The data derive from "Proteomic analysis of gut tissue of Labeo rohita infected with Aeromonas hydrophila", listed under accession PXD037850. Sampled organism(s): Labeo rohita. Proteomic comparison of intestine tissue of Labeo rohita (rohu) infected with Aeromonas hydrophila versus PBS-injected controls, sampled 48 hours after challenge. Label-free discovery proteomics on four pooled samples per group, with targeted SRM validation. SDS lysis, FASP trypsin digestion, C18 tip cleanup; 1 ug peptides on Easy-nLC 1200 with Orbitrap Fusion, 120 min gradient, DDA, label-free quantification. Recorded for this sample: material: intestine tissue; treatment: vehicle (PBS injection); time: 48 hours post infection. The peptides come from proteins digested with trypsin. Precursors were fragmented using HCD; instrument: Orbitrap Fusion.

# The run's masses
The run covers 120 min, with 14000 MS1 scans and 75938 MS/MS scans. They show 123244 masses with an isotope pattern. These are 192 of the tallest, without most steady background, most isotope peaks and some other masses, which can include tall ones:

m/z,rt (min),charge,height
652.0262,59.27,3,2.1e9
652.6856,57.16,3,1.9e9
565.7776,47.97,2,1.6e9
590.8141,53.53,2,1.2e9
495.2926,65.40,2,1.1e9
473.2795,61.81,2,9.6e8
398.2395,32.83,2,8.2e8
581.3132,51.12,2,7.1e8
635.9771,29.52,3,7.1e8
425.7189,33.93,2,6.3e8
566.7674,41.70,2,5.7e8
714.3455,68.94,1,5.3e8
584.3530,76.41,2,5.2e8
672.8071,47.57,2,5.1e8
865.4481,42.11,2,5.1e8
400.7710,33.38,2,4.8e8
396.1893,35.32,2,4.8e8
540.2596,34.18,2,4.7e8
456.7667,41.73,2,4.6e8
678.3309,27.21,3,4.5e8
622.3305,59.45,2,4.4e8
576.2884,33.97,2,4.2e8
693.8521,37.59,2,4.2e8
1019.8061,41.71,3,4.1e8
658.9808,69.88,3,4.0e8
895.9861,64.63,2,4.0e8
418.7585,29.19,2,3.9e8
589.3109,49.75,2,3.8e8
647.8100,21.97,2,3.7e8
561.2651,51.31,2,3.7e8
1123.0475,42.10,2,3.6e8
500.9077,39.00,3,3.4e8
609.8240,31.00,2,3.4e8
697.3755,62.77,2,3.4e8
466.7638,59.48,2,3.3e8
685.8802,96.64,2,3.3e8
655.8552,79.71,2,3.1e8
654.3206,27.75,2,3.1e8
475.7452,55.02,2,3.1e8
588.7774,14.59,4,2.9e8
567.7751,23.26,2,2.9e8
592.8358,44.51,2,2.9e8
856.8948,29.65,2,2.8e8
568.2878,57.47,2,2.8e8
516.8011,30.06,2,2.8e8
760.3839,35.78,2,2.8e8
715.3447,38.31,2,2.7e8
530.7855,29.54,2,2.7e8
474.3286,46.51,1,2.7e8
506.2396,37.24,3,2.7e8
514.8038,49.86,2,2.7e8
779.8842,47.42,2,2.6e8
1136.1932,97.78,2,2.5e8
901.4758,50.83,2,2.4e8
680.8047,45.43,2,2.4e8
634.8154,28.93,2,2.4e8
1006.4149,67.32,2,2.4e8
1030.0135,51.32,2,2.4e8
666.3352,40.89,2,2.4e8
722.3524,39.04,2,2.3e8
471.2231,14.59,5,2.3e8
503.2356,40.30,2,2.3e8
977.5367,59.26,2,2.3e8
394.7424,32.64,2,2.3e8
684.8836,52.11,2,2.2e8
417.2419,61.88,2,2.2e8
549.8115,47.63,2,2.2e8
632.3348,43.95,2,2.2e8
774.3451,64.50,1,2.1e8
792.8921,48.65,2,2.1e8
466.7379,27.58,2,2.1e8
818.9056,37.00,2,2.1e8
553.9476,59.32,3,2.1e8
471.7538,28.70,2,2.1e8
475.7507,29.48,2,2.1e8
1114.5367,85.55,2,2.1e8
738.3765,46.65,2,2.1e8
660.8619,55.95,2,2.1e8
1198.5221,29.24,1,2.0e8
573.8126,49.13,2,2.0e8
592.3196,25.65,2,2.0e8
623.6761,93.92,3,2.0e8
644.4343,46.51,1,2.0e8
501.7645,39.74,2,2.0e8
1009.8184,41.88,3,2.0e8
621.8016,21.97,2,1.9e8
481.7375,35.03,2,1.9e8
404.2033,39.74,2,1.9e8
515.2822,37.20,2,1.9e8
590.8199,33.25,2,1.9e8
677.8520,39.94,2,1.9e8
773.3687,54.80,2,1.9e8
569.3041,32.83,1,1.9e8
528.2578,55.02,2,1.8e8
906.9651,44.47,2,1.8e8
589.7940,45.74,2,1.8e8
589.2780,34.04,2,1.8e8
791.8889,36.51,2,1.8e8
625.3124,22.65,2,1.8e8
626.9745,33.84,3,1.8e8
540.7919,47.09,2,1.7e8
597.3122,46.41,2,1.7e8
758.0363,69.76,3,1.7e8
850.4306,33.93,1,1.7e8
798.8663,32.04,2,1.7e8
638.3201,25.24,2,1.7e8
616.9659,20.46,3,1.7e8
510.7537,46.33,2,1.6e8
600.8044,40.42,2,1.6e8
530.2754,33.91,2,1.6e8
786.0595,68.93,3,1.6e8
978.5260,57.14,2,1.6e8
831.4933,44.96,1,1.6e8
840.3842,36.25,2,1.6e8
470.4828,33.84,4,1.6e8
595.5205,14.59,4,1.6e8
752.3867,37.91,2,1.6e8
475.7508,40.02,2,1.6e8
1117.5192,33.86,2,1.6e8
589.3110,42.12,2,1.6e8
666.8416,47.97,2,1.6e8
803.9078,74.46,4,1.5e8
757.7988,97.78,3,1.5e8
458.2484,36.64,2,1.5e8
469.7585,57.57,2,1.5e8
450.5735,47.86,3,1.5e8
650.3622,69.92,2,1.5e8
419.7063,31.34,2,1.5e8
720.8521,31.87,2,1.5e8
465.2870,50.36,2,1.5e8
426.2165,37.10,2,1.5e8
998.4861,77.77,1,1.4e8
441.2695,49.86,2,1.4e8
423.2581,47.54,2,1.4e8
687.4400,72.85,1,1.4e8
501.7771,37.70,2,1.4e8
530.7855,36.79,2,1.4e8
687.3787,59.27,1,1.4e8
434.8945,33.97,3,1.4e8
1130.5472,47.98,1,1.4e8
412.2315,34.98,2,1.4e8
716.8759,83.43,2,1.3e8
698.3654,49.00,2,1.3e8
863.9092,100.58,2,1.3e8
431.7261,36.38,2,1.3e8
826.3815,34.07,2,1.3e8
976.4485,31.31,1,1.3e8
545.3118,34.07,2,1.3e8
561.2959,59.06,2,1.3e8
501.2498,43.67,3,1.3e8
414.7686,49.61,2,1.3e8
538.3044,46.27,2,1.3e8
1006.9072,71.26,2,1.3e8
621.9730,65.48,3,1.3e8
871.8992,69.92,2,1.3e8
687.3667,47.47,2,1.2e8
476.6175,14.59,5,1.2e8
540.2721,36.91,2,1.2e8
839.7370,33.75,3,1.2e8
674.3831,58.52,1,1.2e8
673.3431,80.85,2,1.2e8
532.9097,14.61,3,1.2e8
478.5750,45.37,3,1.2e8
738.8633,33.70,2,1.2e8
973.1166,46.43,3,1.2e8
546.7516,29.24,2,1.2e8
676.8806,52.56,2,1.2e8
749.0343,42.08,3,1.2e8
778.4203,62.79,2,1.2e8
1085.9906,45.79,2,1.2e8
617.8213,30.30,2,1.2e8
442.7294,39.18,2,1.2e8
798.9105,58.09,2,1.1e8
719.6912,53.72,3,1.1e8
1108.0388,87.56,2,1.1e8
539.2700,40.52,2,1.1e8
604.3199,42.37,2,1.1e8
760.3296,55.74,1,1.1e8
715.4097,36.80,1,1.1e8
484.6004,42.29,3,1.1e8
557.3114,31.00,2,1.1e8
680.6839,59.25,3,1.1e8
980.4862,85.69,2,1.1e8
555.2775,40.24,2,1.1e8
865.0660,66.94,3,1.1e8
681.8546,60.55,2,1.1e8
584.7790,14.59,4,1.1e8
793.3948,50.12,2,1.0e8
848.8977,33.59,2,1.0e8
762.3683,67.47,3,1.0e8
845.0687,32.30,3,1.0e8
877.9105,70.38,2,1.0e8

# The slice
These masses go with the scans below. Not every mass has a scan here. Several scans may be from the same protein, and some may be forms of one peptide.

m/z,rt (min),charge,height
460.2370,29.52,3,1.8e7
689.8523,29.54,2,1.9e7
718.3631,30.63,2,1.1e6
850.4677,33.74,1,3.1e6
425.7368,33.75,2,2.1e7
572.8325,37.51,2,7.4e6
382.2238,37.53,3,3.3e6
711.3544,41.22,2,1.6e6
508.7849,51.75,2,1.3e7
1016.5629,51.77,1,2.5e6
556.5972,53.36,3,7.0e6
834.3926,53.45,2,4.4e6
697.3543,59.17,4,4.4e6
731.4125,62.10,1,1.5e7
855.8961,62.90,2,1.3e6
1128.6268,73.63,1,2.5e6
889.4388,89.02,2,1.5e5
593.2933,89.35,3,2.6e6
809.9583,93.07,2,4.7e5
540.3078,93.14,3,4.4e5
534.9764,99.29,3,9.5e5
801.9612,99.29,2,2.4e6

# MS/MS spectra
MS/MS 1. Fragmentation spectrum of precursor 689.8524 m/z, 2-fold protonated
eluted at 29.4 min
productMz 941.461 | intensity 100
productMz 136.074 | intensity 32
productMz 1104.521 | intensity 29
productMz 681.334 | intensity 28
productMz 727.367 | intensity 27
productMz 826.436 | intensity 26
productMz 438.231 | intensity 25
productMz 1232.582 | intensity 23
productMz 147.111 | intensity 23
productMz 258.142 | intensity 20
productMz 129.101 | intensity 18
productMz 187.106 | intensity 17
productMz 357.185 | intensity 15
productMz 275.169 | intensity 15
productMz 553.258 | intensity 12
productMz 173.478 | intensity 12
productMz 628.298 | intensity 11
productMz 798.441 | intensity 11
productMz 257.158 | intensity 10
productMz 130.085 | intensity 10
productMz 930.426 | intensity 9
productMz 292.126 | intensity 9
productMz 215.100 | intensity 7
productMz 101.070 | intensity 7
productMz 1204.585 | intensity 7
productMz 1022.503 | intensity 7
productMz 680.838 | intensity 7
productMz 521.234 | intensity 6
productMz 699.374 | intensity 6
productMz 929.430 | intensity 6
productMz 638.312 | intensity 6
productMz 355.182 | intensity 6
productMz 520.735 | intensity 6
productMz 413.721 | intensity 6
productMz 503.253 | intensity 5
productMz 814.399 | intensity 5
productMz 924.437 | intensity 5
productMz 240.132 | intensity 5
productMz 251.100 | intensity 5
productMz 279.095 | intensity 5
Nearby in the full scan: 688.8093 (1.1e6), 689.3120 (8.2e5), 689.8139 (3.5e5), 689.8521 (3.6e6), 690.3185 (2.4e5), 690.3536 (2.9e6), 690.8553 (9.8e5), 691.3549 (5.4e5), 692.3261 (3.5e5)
Candidate: RAEPSSVVDYQK - confident
From: Annexin (H4Q32_018301, A0ABQ8LD50)
What each peak is: 941.461: b9, 136.074: immonium Y, 1104.521: b10, 681.334: p-NH3++, 727.367: b7, 826.436: b8, 438.231: y3, 1232.582: b11, 147.111: y1, 258.142: y2-NH3, 129.101: y1-H2O, 187.106: int. SV, 357.185: b3, 275.169: y2, 553.258: y4, 628.298: b6, 798.441: a8, 257.158: y2-H2O, 130.085: y1-NH3, 292.126: int. YQ, 215.100: int. VD, 101.070: immonium Q, 1204.585: a11, 1022.503: y9, 680.838: p-H2O++, 699.374: a7, 355.182: b7-H2O++, 413.721: b8++, 924.437: b9-NH3, 251.100: int. DY-CO, 279.095: int. DY

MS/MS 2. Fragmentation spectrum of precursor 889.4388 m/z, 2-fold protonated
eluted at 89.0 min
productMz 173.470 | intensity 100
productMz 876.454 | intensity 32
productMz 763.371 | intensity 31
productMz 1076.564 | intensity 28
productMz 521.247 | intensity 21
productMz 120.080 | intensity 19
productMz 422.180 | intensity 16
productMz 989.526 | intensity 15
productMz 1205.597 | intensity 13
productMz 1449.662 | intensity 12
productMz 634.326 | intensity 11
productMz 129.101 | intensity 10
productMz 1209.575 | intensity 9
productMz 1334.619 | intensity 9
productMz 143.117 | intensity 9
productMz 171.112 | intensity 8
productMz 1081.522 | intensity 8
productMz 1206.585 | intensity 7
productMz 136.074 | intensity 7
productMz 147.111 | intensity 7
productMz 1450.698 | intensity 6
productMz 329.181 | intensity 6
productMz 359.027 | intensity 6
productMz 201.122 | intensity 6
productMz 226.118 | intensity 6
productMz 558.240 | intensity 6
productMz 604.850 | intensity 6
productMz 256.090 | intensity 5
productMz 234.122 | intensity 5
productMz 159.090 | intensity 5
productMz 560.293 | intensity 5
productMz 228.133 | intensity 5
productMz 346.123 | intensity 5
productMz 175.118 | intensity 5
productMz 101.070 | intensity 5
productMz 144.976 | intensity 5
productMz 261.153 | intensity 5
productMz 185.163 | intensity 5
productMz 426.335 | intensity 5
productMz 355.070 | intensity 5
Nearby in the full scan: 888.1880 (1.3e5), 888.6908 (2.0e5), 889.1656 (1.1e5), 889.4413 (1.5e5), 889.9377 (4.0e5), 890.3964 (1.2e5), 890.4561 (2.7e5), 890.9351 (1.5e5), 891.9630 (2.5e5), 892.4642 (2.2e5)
Candidate: GLGTDEESLIEIVC[+57.0215]SR - confident
From: Annexin (H4Q32_018301, A0ABQ8LD50)
What each peak is: 876.454: y7, 763.371: y6, 1076.564: y9, 521.247: y4, 422.180: y3, 989.526: y8, 1205.597: y10, 1449.662: y12, 634.326: y5, 143.117: a2, 171.112: b2, 329.181: b4, 201.122: int. SL, 228.133: b3, 346.123: int. TDE, 175.118: y1

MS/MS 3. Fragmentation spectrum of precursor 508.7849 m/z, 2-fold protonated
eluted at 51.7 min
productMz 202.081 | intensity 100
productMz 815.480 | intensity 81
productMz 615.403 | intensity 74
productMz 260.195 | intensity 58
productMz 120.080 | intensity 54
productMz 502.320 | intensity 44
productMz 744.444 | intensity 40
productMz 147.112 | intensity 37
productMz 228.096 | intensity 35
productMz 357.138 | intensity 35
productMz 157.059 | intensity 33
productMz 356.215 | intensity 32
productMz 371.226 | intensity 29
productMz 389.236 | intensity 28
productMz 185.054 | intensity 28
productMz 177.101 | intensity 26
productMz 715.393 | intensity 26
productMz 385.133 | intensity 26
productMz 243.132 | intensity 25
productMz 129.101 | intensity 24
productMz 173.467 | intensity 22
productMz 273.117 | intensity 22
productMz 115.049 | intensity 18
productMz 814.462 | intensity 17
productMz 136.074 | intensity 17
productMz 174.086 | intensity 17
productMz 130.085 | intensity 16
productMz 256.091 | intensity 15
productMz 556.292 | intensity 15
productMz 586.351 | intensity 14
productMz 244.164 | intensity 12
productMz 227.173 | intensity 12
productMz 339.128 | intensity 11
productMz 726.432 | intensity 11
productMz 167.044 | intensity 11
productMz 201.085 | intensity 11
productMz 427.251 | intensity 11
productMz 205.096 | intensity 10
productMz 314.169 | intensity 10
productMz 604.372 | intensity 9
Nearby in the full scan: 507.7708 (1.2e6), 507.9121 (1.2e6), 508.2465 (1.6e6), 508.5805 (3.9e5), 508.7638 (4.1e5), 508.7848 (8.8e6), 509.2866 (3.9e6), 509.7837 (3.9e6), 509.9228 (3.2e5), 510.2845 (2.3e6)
Candidate: SNAELLEIK - confident
From: Annexin (H4Q32_018301, A0ABQ8LD50)
What each peak is: 202.081: b2, 815.480: y7, 615.403: y5, 260.195: y2, 502.320: y4, 744.444: y6, 147.112: y1, 356.215: int. ELL, 371.226: y3-H2O, 389.236: y3, 185.054: b2-NH3, 385.133: b4-NH3, 243.132: int. EL, 129.101: y1-H2O, 273.117: b3, 174.086: a2, 130.085: y1-NH3, 256.091: b3-NH3, 227.173: int. LL, 726.432: y6-H2O, 201.085: int. AE, 427.251: int. AELL, 314.169: int. AEL

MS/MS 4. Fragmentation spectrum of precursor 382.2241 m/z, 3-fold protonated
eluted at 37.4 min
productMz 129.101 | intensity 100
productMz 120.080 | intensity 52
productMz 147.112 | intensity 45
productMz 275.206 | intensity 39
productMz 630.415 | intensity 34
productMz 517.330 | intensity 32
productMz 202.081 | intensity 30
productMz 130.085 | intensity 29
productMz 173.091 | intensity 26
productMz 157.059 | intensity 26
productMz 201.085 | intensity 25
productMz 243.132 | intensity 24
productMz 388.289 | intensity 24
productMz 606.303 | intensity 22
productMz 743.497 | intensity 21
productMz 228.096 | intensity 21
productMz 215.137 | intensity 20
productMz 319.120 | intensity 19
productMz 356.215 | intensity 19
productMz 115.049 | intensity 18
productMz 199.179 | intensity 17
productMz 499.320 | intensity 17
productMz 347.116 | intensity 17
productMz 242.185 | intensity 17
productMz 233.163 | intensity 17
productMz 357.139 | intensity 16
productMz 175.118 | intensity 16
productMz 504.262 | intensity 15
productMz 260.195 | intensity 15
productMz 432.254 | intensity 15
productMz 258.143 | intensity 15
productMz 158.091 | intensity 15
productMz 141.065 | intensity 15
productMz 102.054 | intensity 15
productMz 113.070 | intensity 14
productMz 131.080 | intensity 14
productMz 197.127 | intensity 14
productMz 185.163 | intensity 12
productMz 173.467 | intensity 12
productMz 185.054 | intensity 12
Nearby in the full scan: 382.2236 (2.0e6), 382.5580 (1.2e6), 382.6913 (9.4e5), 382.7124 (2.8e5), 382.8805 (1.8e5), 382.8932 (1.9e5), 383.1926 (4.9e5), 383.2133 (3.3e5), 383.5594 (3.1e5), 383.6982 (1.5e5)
Against scan 3, this peptide measures about 128.10 Da heavier. Recurring here: that scan's b2 and y1. Shifted by that mass: scan 3's y2 to 388.289 (y3 here), y3 to 517.330 (y4 here), y4 to 630.415 (y5 here), y5 to 743.497 (y6 here).
Candidate: SNAELLEIKK - confident
From: Annexin (H4Q32_018301, A0ABQ8LD50)
What each peak is: 129.101: y1-H2O, 147.112: y1, 275.206: y2, 630.415: y5, 517.330: y4, 202.081: b2, 130.085: y1-NH3, 388.289: y3, 743.497: y6, 356.215: int. ELL, 499.320: y4-H2O, 102.054: immonium E, 185.054: b2-NH3

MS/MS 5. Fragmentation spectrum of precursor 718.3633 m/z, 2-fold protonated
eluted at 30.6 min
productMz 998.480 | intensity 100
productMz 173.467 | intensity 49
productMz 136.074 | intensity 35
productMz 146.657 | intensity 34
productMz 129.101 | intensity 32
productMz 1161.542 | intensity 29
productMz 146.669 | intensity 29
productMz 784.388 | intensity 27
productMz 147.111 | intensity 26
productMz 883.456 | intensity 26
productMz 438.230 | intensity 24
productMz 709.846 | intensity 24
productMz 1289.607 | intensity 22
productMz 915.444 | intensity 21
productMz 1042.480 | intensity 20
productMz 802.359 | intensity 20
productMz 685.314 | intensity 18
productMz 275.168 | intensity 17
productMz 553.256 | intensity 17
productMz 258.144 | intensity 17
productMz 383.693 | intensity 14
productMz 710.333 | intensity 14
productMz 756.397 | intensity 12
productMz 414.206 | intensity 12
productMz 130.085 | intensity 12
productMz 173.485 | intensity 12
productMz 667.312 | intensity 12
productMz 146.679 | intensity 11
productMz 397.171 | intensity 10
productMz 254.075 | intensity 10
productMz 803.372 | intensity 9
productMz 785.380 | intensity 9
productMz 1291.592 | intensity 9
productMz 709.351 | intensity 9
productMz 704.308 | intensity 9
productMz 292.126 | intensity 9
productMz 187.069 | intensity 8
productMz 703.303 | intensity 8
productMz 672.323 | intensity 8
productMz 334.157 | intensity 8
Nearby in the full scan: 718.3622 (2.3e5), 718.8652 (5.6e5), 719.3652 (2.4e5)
Candidate: [+57.0215]-RAEPSSVVDYQK - possible or RAE[+57.0215]PSSVVDYQK - unlikely
Same sequence; the site is what is uncertain.
From: Annexin (H4Q32_018301, A0ABQ8LD50), if the peptide is right
What each peak is, taking the likeliest candidate: 998.480: b9, 136.074: immonium Y, 129.101: y1-H2O, 1161.542: b10, 784.388: b7, 147.111: y1, 883.456: b8, 438.230: y3, 709.846: p-NH3++, 1289.607: b11, 685.314: b6, 275.168: y2, 553.256: y4, 258.144: y2-NH3, 383.693: b7-H2O++, 756.397: a7, 414.206: b3, 130.085: y1-NH3, 667.312: b6-H2O, 709.351: p-H2O++, 292.126: int. YQ, 334.157: b6-H2O++

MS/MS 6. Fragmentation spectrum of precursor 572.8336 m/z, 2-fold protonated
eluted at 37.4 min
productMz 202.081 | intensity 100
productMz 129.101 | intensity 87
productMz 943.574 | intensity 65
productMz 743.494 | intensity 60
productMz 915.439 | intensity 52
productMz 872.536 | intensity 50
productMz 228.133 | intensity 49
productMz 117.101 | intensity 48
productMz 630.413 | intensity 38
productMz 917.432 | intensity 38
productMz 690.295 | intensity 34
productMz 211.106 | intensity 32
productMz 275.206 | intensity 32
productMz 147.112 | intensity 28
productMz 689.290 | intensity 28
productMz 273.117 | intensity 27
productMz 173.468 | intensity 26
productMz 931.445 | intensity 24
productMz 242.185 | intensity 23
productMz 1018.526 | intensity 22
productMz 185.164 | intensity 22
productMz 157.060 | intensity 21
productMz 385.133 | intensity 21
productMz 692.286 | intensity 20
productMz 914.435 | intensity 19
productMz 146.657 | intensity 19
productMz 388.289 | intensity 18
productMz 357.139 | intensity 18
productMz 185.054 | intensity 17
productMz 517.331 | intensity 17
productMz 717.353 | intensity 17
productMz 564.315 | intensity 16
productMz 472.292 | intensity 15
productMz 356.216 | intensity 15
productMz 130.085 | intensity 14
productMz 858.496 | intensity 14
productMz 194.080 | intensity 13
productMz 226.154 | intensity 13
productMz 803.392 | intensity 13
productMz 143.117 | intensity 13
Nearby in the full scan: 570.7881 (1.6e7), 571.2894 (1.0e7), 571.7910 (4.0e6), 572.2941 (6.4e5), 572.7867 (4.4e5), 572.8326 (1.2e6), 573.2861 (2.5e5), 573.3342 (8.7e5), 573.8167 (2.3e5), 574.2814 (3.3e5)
Same neutral mass as scan 4, at another charge and at about the same time. The peaks in common include scan 4's b2, y1, y2, y3, y4, y5 and y6.
Candidate: SNAELLEIKK - confident
From: Annexin (H4Q32_018301, A0ABQ8LD50)
What each peak is: 202.081: b2, 129.101: y1-H2O, 943.574: y8, 743.494: y6, 872.536: y7, 630.413: y5, 275.206: y2, 147.112: y1, 273.117: b3, 242.185: int. IK, 385.133: b4-NH3, 388.289: y3, 185.054: b2-NH3, 517.331: y4, 564.315: p-NH3++, 472.292: y8++, 356.216: int. ELL, 130.085: y1-NH3

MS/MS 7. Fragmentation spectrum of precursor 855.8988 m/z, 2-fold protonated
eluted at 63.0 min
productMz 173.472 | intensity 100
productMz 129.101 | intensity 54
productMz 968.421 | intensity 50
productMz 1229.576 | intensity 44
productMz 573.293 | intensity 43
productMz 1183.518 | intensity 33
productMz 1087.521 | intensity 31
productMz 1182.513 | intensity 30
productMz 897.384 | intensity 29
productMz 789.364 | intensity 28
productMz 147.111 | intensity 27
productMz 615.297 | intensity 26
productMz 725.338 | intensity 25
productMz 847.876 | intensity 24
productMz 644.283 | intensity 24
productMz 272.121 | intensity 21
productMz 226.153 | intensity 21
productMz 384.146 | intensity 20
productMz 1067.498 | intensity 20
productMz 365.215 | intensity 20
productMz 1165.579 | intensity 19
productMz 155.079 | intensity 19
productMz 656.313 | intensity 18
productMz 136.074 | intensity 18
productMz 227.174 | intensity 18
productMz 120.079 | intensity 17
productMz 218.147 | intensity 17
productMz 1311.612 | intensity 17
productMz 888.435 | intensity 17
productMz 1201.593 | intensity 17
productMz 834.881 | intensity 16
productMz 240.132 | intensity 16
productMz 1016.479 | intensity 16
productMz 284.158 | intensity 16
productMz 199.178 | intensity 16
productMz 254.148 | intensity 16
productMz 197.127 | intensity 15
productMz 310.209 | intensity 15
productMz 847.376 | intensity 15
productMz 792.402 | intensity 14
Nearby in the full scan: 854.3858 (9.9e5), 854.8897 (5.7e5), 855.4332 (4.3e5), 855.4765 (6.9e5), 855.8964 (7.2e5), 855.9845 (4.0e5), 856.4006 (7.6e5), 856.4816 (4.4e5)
Candidate: [+43.0058]-DLEKDVAGDTSGDFAK - probable
From: Annexin (H4Q32_018301, A0ABQ8LD50)
What each peak is: 129.101: y1-H2O, 968.421: y10, 1183.518: y12 iso1, 1182.513: y12, 897.384: y9, 147.111: y1, 725.338: y7, 847.876: p-NH3++ iso1, 644.283: b5, 272.121: b2, 1067.498: y11, 365.215: y3, 120.079: immonium F, 218.147: y2, 847.376: p-NH3++

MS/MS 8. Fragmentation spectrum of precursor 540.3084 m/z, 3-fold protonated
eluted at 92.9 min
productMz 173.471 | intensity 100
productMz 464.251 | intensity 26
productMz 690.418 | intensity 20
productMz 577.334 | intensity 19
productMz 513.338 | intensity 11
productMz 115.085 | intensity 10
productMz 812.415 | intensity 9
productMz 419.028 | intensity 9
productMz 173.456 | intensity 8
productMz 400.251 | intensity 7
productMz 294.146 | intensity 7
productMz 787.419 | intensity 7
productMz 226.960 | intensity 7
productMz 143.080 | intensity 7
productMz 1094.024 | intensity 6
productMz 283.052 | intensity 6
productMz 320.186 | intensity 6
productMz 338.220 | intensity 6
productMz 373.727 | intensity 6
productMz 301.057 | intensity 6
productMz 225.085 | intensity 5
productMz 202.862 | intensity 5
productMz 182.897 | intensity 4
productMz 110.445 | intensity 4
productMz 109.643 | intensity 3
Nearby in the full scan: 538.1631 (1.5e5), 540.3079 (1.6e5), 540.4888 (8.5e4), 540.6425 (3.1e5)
Candidate: AALSGSLETVILGLM[+15.9949]K - probable
From: Annexin (H4Q32_018301, A0ABQ8LD50)
What each peak is: 464.251: y4, 690.418: y6, 577.334: y5, 513.338: y5-CH4SO, 115.085: a2, 812.415: b9-H2O, 400.251: y4-CH4SO, 294.146: y2, 143.080: b2

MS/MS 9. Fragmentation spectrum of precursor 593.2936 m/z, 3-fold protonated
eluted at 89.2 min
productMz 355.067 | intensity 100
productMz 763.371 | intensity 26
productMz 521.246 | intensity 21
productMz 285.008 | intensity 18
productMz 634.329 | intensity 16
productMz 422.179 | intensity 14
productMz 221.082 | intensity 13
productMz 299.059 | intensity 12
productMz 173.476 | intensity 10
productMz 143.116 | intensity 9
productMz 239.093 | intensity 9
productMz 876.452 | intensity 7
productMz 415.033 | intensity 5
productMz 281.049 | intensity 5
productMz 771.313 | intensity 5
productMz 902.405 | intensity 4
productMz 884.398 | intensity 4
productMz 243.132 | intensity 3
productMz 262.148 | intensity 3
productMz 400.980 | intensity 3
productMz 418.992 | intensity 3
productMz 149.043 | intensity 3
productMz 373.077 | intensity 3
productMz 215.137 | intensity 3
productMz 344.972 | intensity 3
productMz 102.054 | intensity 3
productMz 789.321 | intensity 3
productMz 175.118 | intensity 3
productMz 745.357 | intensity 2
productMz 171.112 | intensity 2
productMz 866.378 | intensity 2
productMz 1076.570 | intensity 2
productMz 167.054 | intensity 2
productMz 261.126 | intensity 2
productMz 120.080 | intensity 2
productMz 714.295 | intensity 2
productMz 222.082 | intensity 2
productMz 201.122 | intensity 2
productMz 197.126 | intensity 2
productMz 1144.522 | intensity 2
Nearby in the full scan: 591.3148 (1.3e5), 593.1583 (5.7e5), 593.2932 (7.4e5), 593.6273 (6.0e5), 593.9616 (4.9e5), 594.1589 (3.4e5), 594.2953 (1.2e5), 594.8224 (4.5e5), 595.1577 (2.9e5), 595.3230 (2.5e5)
The same neutral mass as scan 2, at another charge and at about the same time. The peaks in common include scan 2's b2, y1, y3, y4, y5, y6, y7 and y9.
Candidate: GLGTDEESLIEIVC[+57.0215]SR - confident
From: Annexin (H4Q32_018301, A0ABQ8LD50)
What each peak is: 763.371: y6, 521.246: y4, 634.329: y5, 422.179: y3, 143.116: a2, 876.452: y7, 771.313: b8-H2O, 902.405: b9, 884.398: b9-H2O, 262.148: y2, 102.054: immonium E, 789.321: b8, 175.118: y1, 745.357: y6-H2O, 171.112: b2, 1076.570: y9, 261.126: y4++, 1144.522: b11

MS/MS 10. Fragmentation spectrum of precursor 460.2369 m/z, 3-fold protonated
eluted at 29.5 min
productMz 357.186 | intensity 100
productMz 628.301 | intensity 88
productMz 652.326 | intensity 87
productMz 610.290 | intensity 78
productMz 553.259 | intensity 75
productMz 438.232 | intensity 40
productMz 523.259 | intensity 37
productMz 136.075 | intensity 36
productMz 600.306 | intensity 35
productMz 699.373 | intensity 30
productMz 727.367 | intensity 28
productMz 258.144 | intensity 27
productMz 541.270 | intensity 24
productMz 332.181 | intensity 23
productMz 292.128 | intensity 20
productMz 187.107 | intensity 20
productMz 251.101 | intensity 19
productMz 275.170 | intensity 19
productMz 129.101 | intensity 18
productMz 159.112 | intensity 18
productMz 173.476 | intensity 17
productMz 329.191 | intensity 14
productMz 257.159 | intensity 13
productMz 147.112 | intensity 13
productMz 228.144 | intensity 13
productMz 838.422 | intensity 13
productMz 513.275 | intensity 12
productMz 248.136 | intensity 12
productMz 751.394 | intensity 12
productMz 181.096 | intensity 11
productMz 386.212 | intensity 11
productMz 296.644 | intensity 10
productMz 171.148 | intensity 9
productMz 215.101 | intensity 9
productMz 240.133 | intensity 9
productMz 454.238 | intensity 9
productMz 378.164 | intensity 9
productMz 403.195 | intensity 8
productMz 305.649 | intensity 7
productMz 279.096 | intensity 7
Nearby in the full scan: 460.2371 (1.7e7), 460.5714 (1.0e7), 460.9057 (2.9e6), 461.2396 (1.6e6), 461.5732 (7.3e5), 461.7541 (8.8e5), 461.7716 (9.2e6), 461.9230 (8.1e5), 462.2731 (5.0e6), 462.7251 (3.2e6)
Same neutral mass as scan 1, in a different charge state and at about the same time. Recurring here: that scan's b3, b6, b7, y1, y2, y3 and y4.
Candidate: RAEPSSVVDYQK - confident
From: Annexin (H4Q32_018301, A0ABQ8LD50)
What each peak is: 357.186: b3, 628.301: b6, 652.326: y5, 610.290: b6-H2O, 553.259: y4, 438.232: y3, 523.259: b5-H2O, 136.075: immonium Y, 600.306: a6, 699.373: a7, 727.367: b7, 258.144: y2-NH3, 541.270: b5, 292.128: int. YQ, 187.107: int. SV, 251.101: int. DY-CO, 275.170: y2, 129.101: y1-H2O, 159.112: int. SV-CO, 329.191: a3, 257.159: y2-H2O, 147.112: y1, 228.144: b2, 838.422: y7, 513.275: a5, 751.394: y6, 215.101: int. VD, 454.238: b4, 378.164: int. VDY, 305.649: b6-H2O++, 279.096: int. DY

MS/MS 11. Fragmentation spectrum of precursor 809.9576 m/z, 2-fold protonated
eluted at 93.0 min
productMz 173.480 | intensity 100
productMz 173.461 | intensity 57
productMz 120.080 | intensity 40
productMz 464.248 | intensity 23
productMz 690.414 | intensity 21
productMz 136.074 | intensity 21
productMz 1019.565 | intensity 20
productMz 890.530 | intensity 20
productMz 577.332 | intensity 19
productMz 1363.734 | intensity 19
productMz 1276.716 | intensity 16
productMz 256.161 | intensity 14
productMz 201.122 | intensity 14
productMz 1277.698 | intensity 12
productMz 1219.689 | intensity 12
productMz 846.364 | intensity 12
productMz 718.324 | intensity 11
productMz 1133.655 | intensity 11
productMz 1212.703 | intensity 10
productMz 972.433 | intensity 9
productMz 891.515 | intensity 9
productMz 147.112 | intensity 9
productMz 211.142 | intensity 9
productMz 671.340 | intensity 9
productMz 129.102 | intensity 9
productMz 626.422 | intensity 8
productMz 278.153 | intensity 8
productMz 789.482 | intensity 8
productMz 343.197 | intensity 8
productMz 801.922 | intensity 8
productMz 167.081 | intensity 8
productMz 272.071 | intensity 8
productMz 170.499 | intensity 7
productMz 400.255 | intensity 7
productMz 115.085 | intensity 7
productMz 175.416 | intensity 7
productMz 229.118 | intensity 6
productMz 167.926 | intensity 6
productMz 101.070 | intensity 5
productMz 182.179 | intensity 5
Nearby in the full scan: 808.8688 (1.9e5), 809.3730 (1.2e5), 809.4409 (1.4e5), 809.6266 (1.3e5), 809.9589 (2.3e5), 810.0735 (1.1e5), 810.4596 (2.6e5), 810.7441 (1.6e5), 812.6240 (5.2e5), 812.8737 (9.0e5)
Same neutral mass as scan 8, in a different charge state and at about the same time. The peaks in common include scan 8's y4, y5 and y6.
Candidate: AALSGSLETVILGLM[+15.9949]K - confident
From: Annexin (H4Q32_018301, A0ABQ8LD50)
What each peak is: 464.248: y4, 690.414: y6, 1019.565: y9, 890.530: y8, 577.332: y5, 1363.734: y13, 1276.716: y12, 256.161: b3, 1219.689: y11, 1212.703: y12-CH4SO, 147.112: y1, 129.102: y1-H2O, 626.422: y6-CH4SO, 789.482: y7, 343.197: b4, 115.085: a2

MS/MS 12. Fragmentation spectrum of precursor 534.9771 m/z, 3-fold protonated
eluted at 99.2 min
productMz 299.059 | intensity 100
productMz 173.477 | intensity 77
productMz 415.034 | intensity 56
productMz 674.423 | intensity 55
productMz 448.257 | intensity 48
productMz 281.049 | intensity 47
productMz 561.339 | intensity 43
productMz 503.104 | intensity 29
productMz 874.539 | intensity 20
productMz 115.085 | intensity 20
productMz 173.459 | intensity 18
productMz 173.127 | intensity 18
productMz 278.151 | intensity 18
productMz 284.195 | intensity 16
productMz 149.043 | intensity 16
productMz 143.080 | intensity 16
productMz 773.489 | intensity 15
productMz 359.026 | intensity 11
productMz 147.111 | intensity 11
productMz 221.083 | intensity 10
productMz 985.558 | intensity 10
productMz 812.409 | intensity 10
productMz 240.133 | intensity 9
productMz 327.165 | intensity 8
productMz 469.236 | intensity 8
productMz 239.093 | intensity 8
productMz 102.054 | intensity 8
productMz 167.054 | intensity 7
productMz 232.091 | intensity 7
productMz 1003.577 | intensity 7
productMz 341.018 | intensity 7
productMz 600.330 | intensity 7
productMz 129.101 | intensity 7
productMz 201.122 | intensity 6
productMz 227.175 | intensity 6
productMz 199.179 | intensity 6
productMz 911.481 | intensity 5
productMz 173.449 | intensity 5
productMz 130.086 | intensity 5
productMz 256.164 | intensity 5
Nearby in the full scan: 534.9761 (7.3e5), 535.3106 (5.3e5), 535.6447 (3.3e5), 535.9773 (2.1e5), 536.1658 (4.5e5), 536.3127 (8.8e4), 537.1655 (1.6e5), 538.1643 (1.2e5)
Relative to scan 11, this peptide measures about 15.99 Da lighter. The peaks in common include that scan's b3 and y1. Shifted by that mass: that scan's y4 to 448.257, y5 to 561.339, y6 to 674.423, y7 to 773.489, y8 to 874.539.
Candidate: AALSGSLETVILGLMK - confident
From: Annexin (H4Q32_018301, A0ABQ8LD50)
What each peak is: 674.423: y6, 448.257: y4, 561.339: y5, 874.539: y8, 115.085: a2, 278.151: y2, 284.195: int. ILG, 143.080: b2, 773.489: y7, 147.111: y1, 985.558: y9-H2O, 812.409: b9-H2O, 469.236: b6-H2O, 102.054: immonium E, 232.091: int. SGS, 1003.577: y9, 600.330: b7, 129.101: y1-H2O, 911.481: b10-H2O, 130.086: y1-NH3, 256.164: b3

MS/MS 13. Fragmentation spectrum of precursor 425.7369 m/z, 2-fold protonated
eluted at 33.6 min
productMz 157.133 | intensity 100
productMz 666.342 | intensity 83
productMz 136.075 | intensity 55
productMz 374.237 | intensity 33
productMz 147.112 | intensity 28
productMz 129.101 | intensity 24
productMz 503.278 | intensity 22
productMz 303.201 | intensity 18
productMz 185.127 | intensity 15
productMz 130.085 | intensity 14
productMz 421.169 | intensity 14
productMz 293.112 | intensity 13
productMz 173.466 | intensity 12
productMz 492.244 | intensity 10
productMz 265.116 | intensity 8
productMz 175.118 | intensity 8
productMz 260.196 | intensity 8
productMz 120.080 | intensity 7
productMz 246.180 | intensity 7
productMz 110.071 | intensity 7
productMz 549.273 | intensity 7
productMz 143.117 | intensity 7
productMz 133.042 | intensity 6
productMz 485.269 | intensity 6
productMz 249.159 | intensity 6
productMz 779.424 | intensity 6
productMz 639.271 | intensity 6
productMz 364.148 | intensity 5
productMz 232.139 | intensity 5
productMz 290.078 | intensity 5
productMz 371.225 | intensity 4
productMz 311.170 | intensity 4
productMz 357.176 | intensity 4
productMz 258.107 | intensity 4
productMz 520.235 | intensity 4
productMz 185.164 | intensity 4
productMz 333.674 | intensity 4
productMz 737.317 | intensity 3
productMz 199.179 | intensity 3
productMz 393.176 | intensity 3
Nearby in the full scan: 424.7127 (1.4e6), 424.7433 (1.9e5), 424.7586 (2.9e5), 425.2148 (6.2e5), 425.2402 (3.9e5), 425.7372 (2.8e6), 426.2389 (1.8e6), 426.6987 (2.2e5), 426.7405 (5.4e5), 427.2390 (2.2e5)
Candidate: ALYEAGVK - confident
From: Annexin (H4Q32_018301, A0ABQ8LD50)
What each peak is: 157.133: a2, 666.342: y6, 136.075: immonium Y, 374.237: y4, 147.112: y1, 129.101: y1-H2O, 503.278: y5, 303.201: y3, 185.127: b2, 130.085: y1-NH3, 421.169: int. YEAG, 293.112: int. YE, 265.116: int. YE-CO, 246.180: y2, 485.269: y5-H2O, 779.424: y7, 364.148: int. YEA, 357.176: int. EAGV, 258.107: int. EAG, 333.674: y6++

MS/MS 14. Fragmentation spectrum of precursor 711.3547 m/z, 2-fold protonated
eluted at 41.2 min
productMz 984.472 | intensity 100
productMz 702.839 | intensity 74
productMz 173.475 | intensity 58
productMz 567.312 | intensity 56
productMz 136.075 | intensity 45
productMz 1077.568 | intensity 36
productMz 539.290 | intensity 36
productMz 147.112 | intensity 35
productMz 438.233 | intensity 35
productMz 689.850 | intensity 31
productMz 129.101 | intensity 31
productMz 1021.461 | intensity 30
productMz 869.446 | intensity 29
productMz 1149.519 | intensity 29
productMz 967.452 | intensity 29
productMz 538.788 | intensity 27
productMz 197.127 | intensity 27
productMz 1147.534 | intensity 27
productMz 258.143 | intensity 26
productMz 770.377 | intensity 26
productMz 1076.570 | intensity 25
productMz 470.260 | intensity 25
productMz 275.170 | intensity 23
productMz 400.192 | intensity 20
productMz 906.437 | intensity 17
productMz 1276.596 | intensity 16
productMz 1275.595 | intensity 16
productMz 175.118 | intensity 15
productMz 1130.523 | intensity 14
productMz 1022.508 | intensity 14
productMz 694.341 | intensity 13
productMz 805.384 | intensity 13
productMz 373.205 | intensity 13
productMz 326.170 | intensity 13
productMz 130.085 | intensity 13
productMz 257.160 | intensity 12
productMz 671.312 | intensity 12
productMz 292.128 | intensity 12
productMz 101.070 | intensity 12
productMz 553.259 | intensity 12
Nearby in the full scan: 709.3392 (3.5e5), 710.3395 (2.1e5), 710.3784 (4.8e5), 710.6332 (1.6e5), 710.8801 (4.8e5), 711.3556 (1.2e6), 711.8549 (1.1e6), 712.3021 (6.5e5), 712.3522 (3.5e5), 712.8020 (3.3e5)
Relative to scan 1, the neutral mass is about 43.00 Da heavier. The peaks in common include that scan's y1, y2, y3, y4 and y9. Shifted by that mass: that scan's b3 to 400.192, b6 to 671.312, b7 to 770.377, b8 to 869.446, b9 to 984.472.
Candidate: [+43.0058]-RAEPSSVVDYQK - likely
From: Annexin (H4Q32_018301, A0ABQ8LD50), if the peptide is right
What each peak is: 984.472: b9, 702.839: p-NH3++, 136.075: immonium Y, 147.112: y1, 438.233: y3, 129.101: y1-H2O, 869.446: b8, 967.452: b9-NH3, 1147.534: b10, 258.143: y2-NH3, 770.377: b7, 470.260: int. PSSVV, 275.170: y2, 400.192: b3, 1276.596: b11 iso1, 1275.595: b11, 1022.508: y9, 373.205: int. SSVV, 130.085: y1-NH3, 257.160: y2-H2O, 671.312: b6, 292.128: int. YQ, 101.070: immonium Q, 553.259: y4

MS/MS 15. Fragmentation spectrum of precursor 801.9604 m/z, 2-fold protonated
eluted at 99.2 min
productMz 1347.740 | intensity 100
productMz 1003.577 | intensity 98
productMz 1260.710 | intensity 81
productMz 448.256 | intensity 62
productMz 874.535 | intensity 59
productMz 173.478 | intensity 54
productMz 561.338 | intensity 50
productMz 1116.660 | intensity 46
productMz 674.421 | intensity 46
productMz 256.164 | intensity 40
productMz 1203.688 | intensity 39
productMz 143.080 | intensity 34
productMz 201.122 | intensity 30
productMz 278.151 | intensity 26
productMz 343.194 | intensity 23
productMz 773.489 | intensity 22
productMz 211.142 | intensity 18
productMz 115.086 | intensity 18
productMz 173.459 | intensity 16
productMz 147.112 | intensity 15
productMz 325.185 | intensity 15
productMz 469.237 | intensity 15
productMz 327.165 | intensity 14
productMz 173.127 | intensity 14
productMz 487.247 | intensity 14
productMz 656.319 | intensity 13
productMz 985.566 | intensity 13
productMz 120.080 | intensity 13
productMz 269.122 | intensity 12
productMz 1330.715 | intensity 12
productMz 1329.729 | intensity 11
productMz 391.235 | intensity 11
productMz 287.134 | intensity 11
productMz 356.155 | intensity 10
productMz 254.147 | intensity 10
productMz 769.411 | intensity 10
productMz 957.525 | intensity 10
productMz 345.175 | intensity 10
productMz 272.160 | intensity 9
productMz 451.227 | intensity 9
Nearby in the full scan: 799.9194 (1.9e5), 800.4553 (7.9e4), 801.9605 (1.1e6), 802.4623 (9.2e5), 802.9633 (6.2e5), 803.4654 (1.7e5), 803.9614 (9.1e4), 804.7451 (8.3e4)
Same neutral mass as scan 12, at another charge and at about the same time. The peaks in common include that scan's y1, y2, y4, y5, y6, y7, y8 and y9.
Candidate: AALSGSLETVILGLMK - confident
From: Annexin (H4Q32_018301, A0ABQ8LD50)
What each peak is: 1347.740: y13, 1003.577: y9, 1260.710: y12, 448.256: y4, 874.535: y8, 561.338: y5, 1116.660: y10, 674.421: y6, 256.164: b3, 1203.688: y11, 143.080: b2, 201.122: int. LS, 278.151: y2, 343.194: b4, 773.489: y7, 115.086: a2, 147.112: y1, 325.185: b4-H2O, 469.237: b6-H2O, 173.127: int. LS-CO, 487.247: b6, 985.566: y9-H2O, 1330.715: y13-NH3, 1329.729: y13-H2O, 391.235: y3, 254.147: int. ALS-H2O, 345.175: int. LSGS, 272.160: int. ALS

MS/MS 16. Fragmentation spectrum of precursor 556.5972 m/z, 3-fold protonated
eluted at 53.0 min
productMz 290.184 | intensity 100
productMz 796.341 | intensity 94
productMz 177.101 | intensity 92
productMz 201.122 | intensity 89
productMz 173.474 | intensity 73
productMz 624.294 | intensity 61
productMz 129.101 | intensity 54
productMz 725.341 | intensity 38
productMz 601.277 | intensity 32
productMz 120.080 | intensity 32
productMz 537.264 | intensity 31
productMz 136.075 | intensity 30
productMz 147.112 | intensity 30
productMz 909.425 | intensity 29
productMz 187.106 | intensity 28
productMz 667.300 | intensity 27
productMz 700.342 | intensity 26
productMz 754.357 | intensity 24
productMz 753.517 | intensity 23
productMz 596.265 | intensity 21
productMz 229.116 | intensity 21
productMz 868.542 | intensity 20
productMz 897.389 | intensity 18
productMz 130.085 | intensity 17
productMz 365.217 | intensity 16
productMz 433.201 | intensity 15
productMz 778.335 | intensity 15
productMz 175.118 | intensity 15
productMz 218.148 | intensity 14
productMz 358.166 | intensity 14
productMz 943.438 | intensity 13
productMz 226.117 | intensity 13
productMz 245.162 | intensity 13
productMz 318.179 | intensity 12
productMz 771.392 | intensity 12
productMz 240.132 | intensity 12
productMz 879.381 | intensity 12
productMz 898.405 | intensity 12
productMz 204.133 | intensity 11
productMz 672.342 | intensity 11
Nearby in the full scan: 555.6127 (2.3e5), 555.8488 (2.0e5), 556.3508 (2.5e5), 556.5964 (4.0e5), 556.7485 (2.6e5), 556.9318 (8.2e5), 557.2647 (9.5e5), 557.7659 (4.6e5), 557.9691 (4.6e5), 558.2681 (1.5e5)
Against scan 7, this peptide measures about 43.01 Da lighter. Recurring here: that scan's y1, y2, y3, y7 and y9. Moved by the same mass: that scan's b5 to 601.277.
Candidate: DLEKDVAGDTSGDFAK - confident
From: Annexin (H4Q32_018301, A0ABQ8LD50)
What each peak is: 201.122: a2, 624.294: y6, 129.101: y1-H2O, 725.341: y7, 601.277: b5, 120.080: immonium F, 537.264: y5, 147.112: y1, 700.342: b6, 754.357: b7-NH3, 229.116: b2, 897.389: y9, 130.085: y1-NH3, 365.217: y3, 218.148: y2, 943.438: b9, 771.392: b7, 879.381: y9-H2O

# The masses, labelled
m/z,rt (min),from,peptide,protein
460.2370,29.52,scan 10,RAEPSSVVDYQK,Annexin (A0ABQ8LD50)
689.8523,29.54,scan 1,RAEPSSVVDYQK,Annexin (A0ABQ8LD50)
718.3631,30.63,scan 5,[+57.0215]-RAEPSSVVDYQK (only a guess),"Annexin (A0ABQ8LD50), if the peptide is right"
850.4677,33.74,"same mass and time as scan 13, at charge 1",ALYEAGVK,Annexin (A0ABQ8LD50)
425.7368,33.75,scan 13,ALYEAGVK,Annexin (A0ABQ8LD50)
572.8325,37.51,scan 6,SNAELLEIKK,Annexin (A0ABQ8LD50)
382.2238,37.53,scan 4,SNAELLEIKK,Annexin (A0ABQ8LD50)
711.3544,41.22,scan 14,[+43.0058]-RAEPSSVVDYQK (uncertain),"Annexin (A0ABQ8LD50), if the peptide is right"
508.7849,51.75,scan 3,SNAELLEIK,Annexin (A0ABQ8LD50)
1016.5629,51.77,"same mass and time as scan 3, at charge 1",SNAELLEIK,Annexin (A0ABQ8LD50)
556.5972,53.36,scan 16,DLEKDVAGDTSGDFAK,Annexin (A0ABQ8LD50)
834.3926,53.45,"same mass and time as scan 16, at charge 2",DLEKDVAGDTSGDFAK,Annexin (A0ABQ8LD50)
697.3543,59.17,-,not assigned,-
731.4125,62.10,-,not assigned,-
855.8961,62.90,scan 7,[+43.0058]-DLEKDVAGDTSGDFAK,Annexin (A0ABQ8LD50)
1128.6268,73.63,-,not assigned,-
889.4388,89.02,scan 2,GLGTDEESLIEIVC[+57.0215]SR,Annexin (A0ABQ8LD50)
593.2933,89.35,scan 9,GLGTDEESLIEIVC[+57.0215]SR,Annexin (A0ABQ8LD50)
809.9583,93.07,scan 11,AALSGSLETVILGLM[+15.9949]K,Annexin (A0ABQ8LD50)
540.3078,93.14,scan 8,AALSGSLETVILGLM[+15.9949]K,Annexin (A0ABQ8LD50)
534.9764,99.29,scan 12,AALSGSLETVILGLMK,Annexin (A0ABQ8LD50)
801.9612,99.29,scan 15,AALSGSLETVILGLMK,Annexin (A0ABQ8LD50)

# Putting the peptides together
- Scans 1, 2, 3, 4, 6, 7, 8, 9, 10, 11, 12, 13, 15 and 16: 7 peptides of Annexin (H4Q32_018301, A0ABQ8LD50). These scans cover residues 87-102, 118-143, 152-167, 177-188 and 195-202 of its 337 residues. Scans 5 and 14 may belong here too.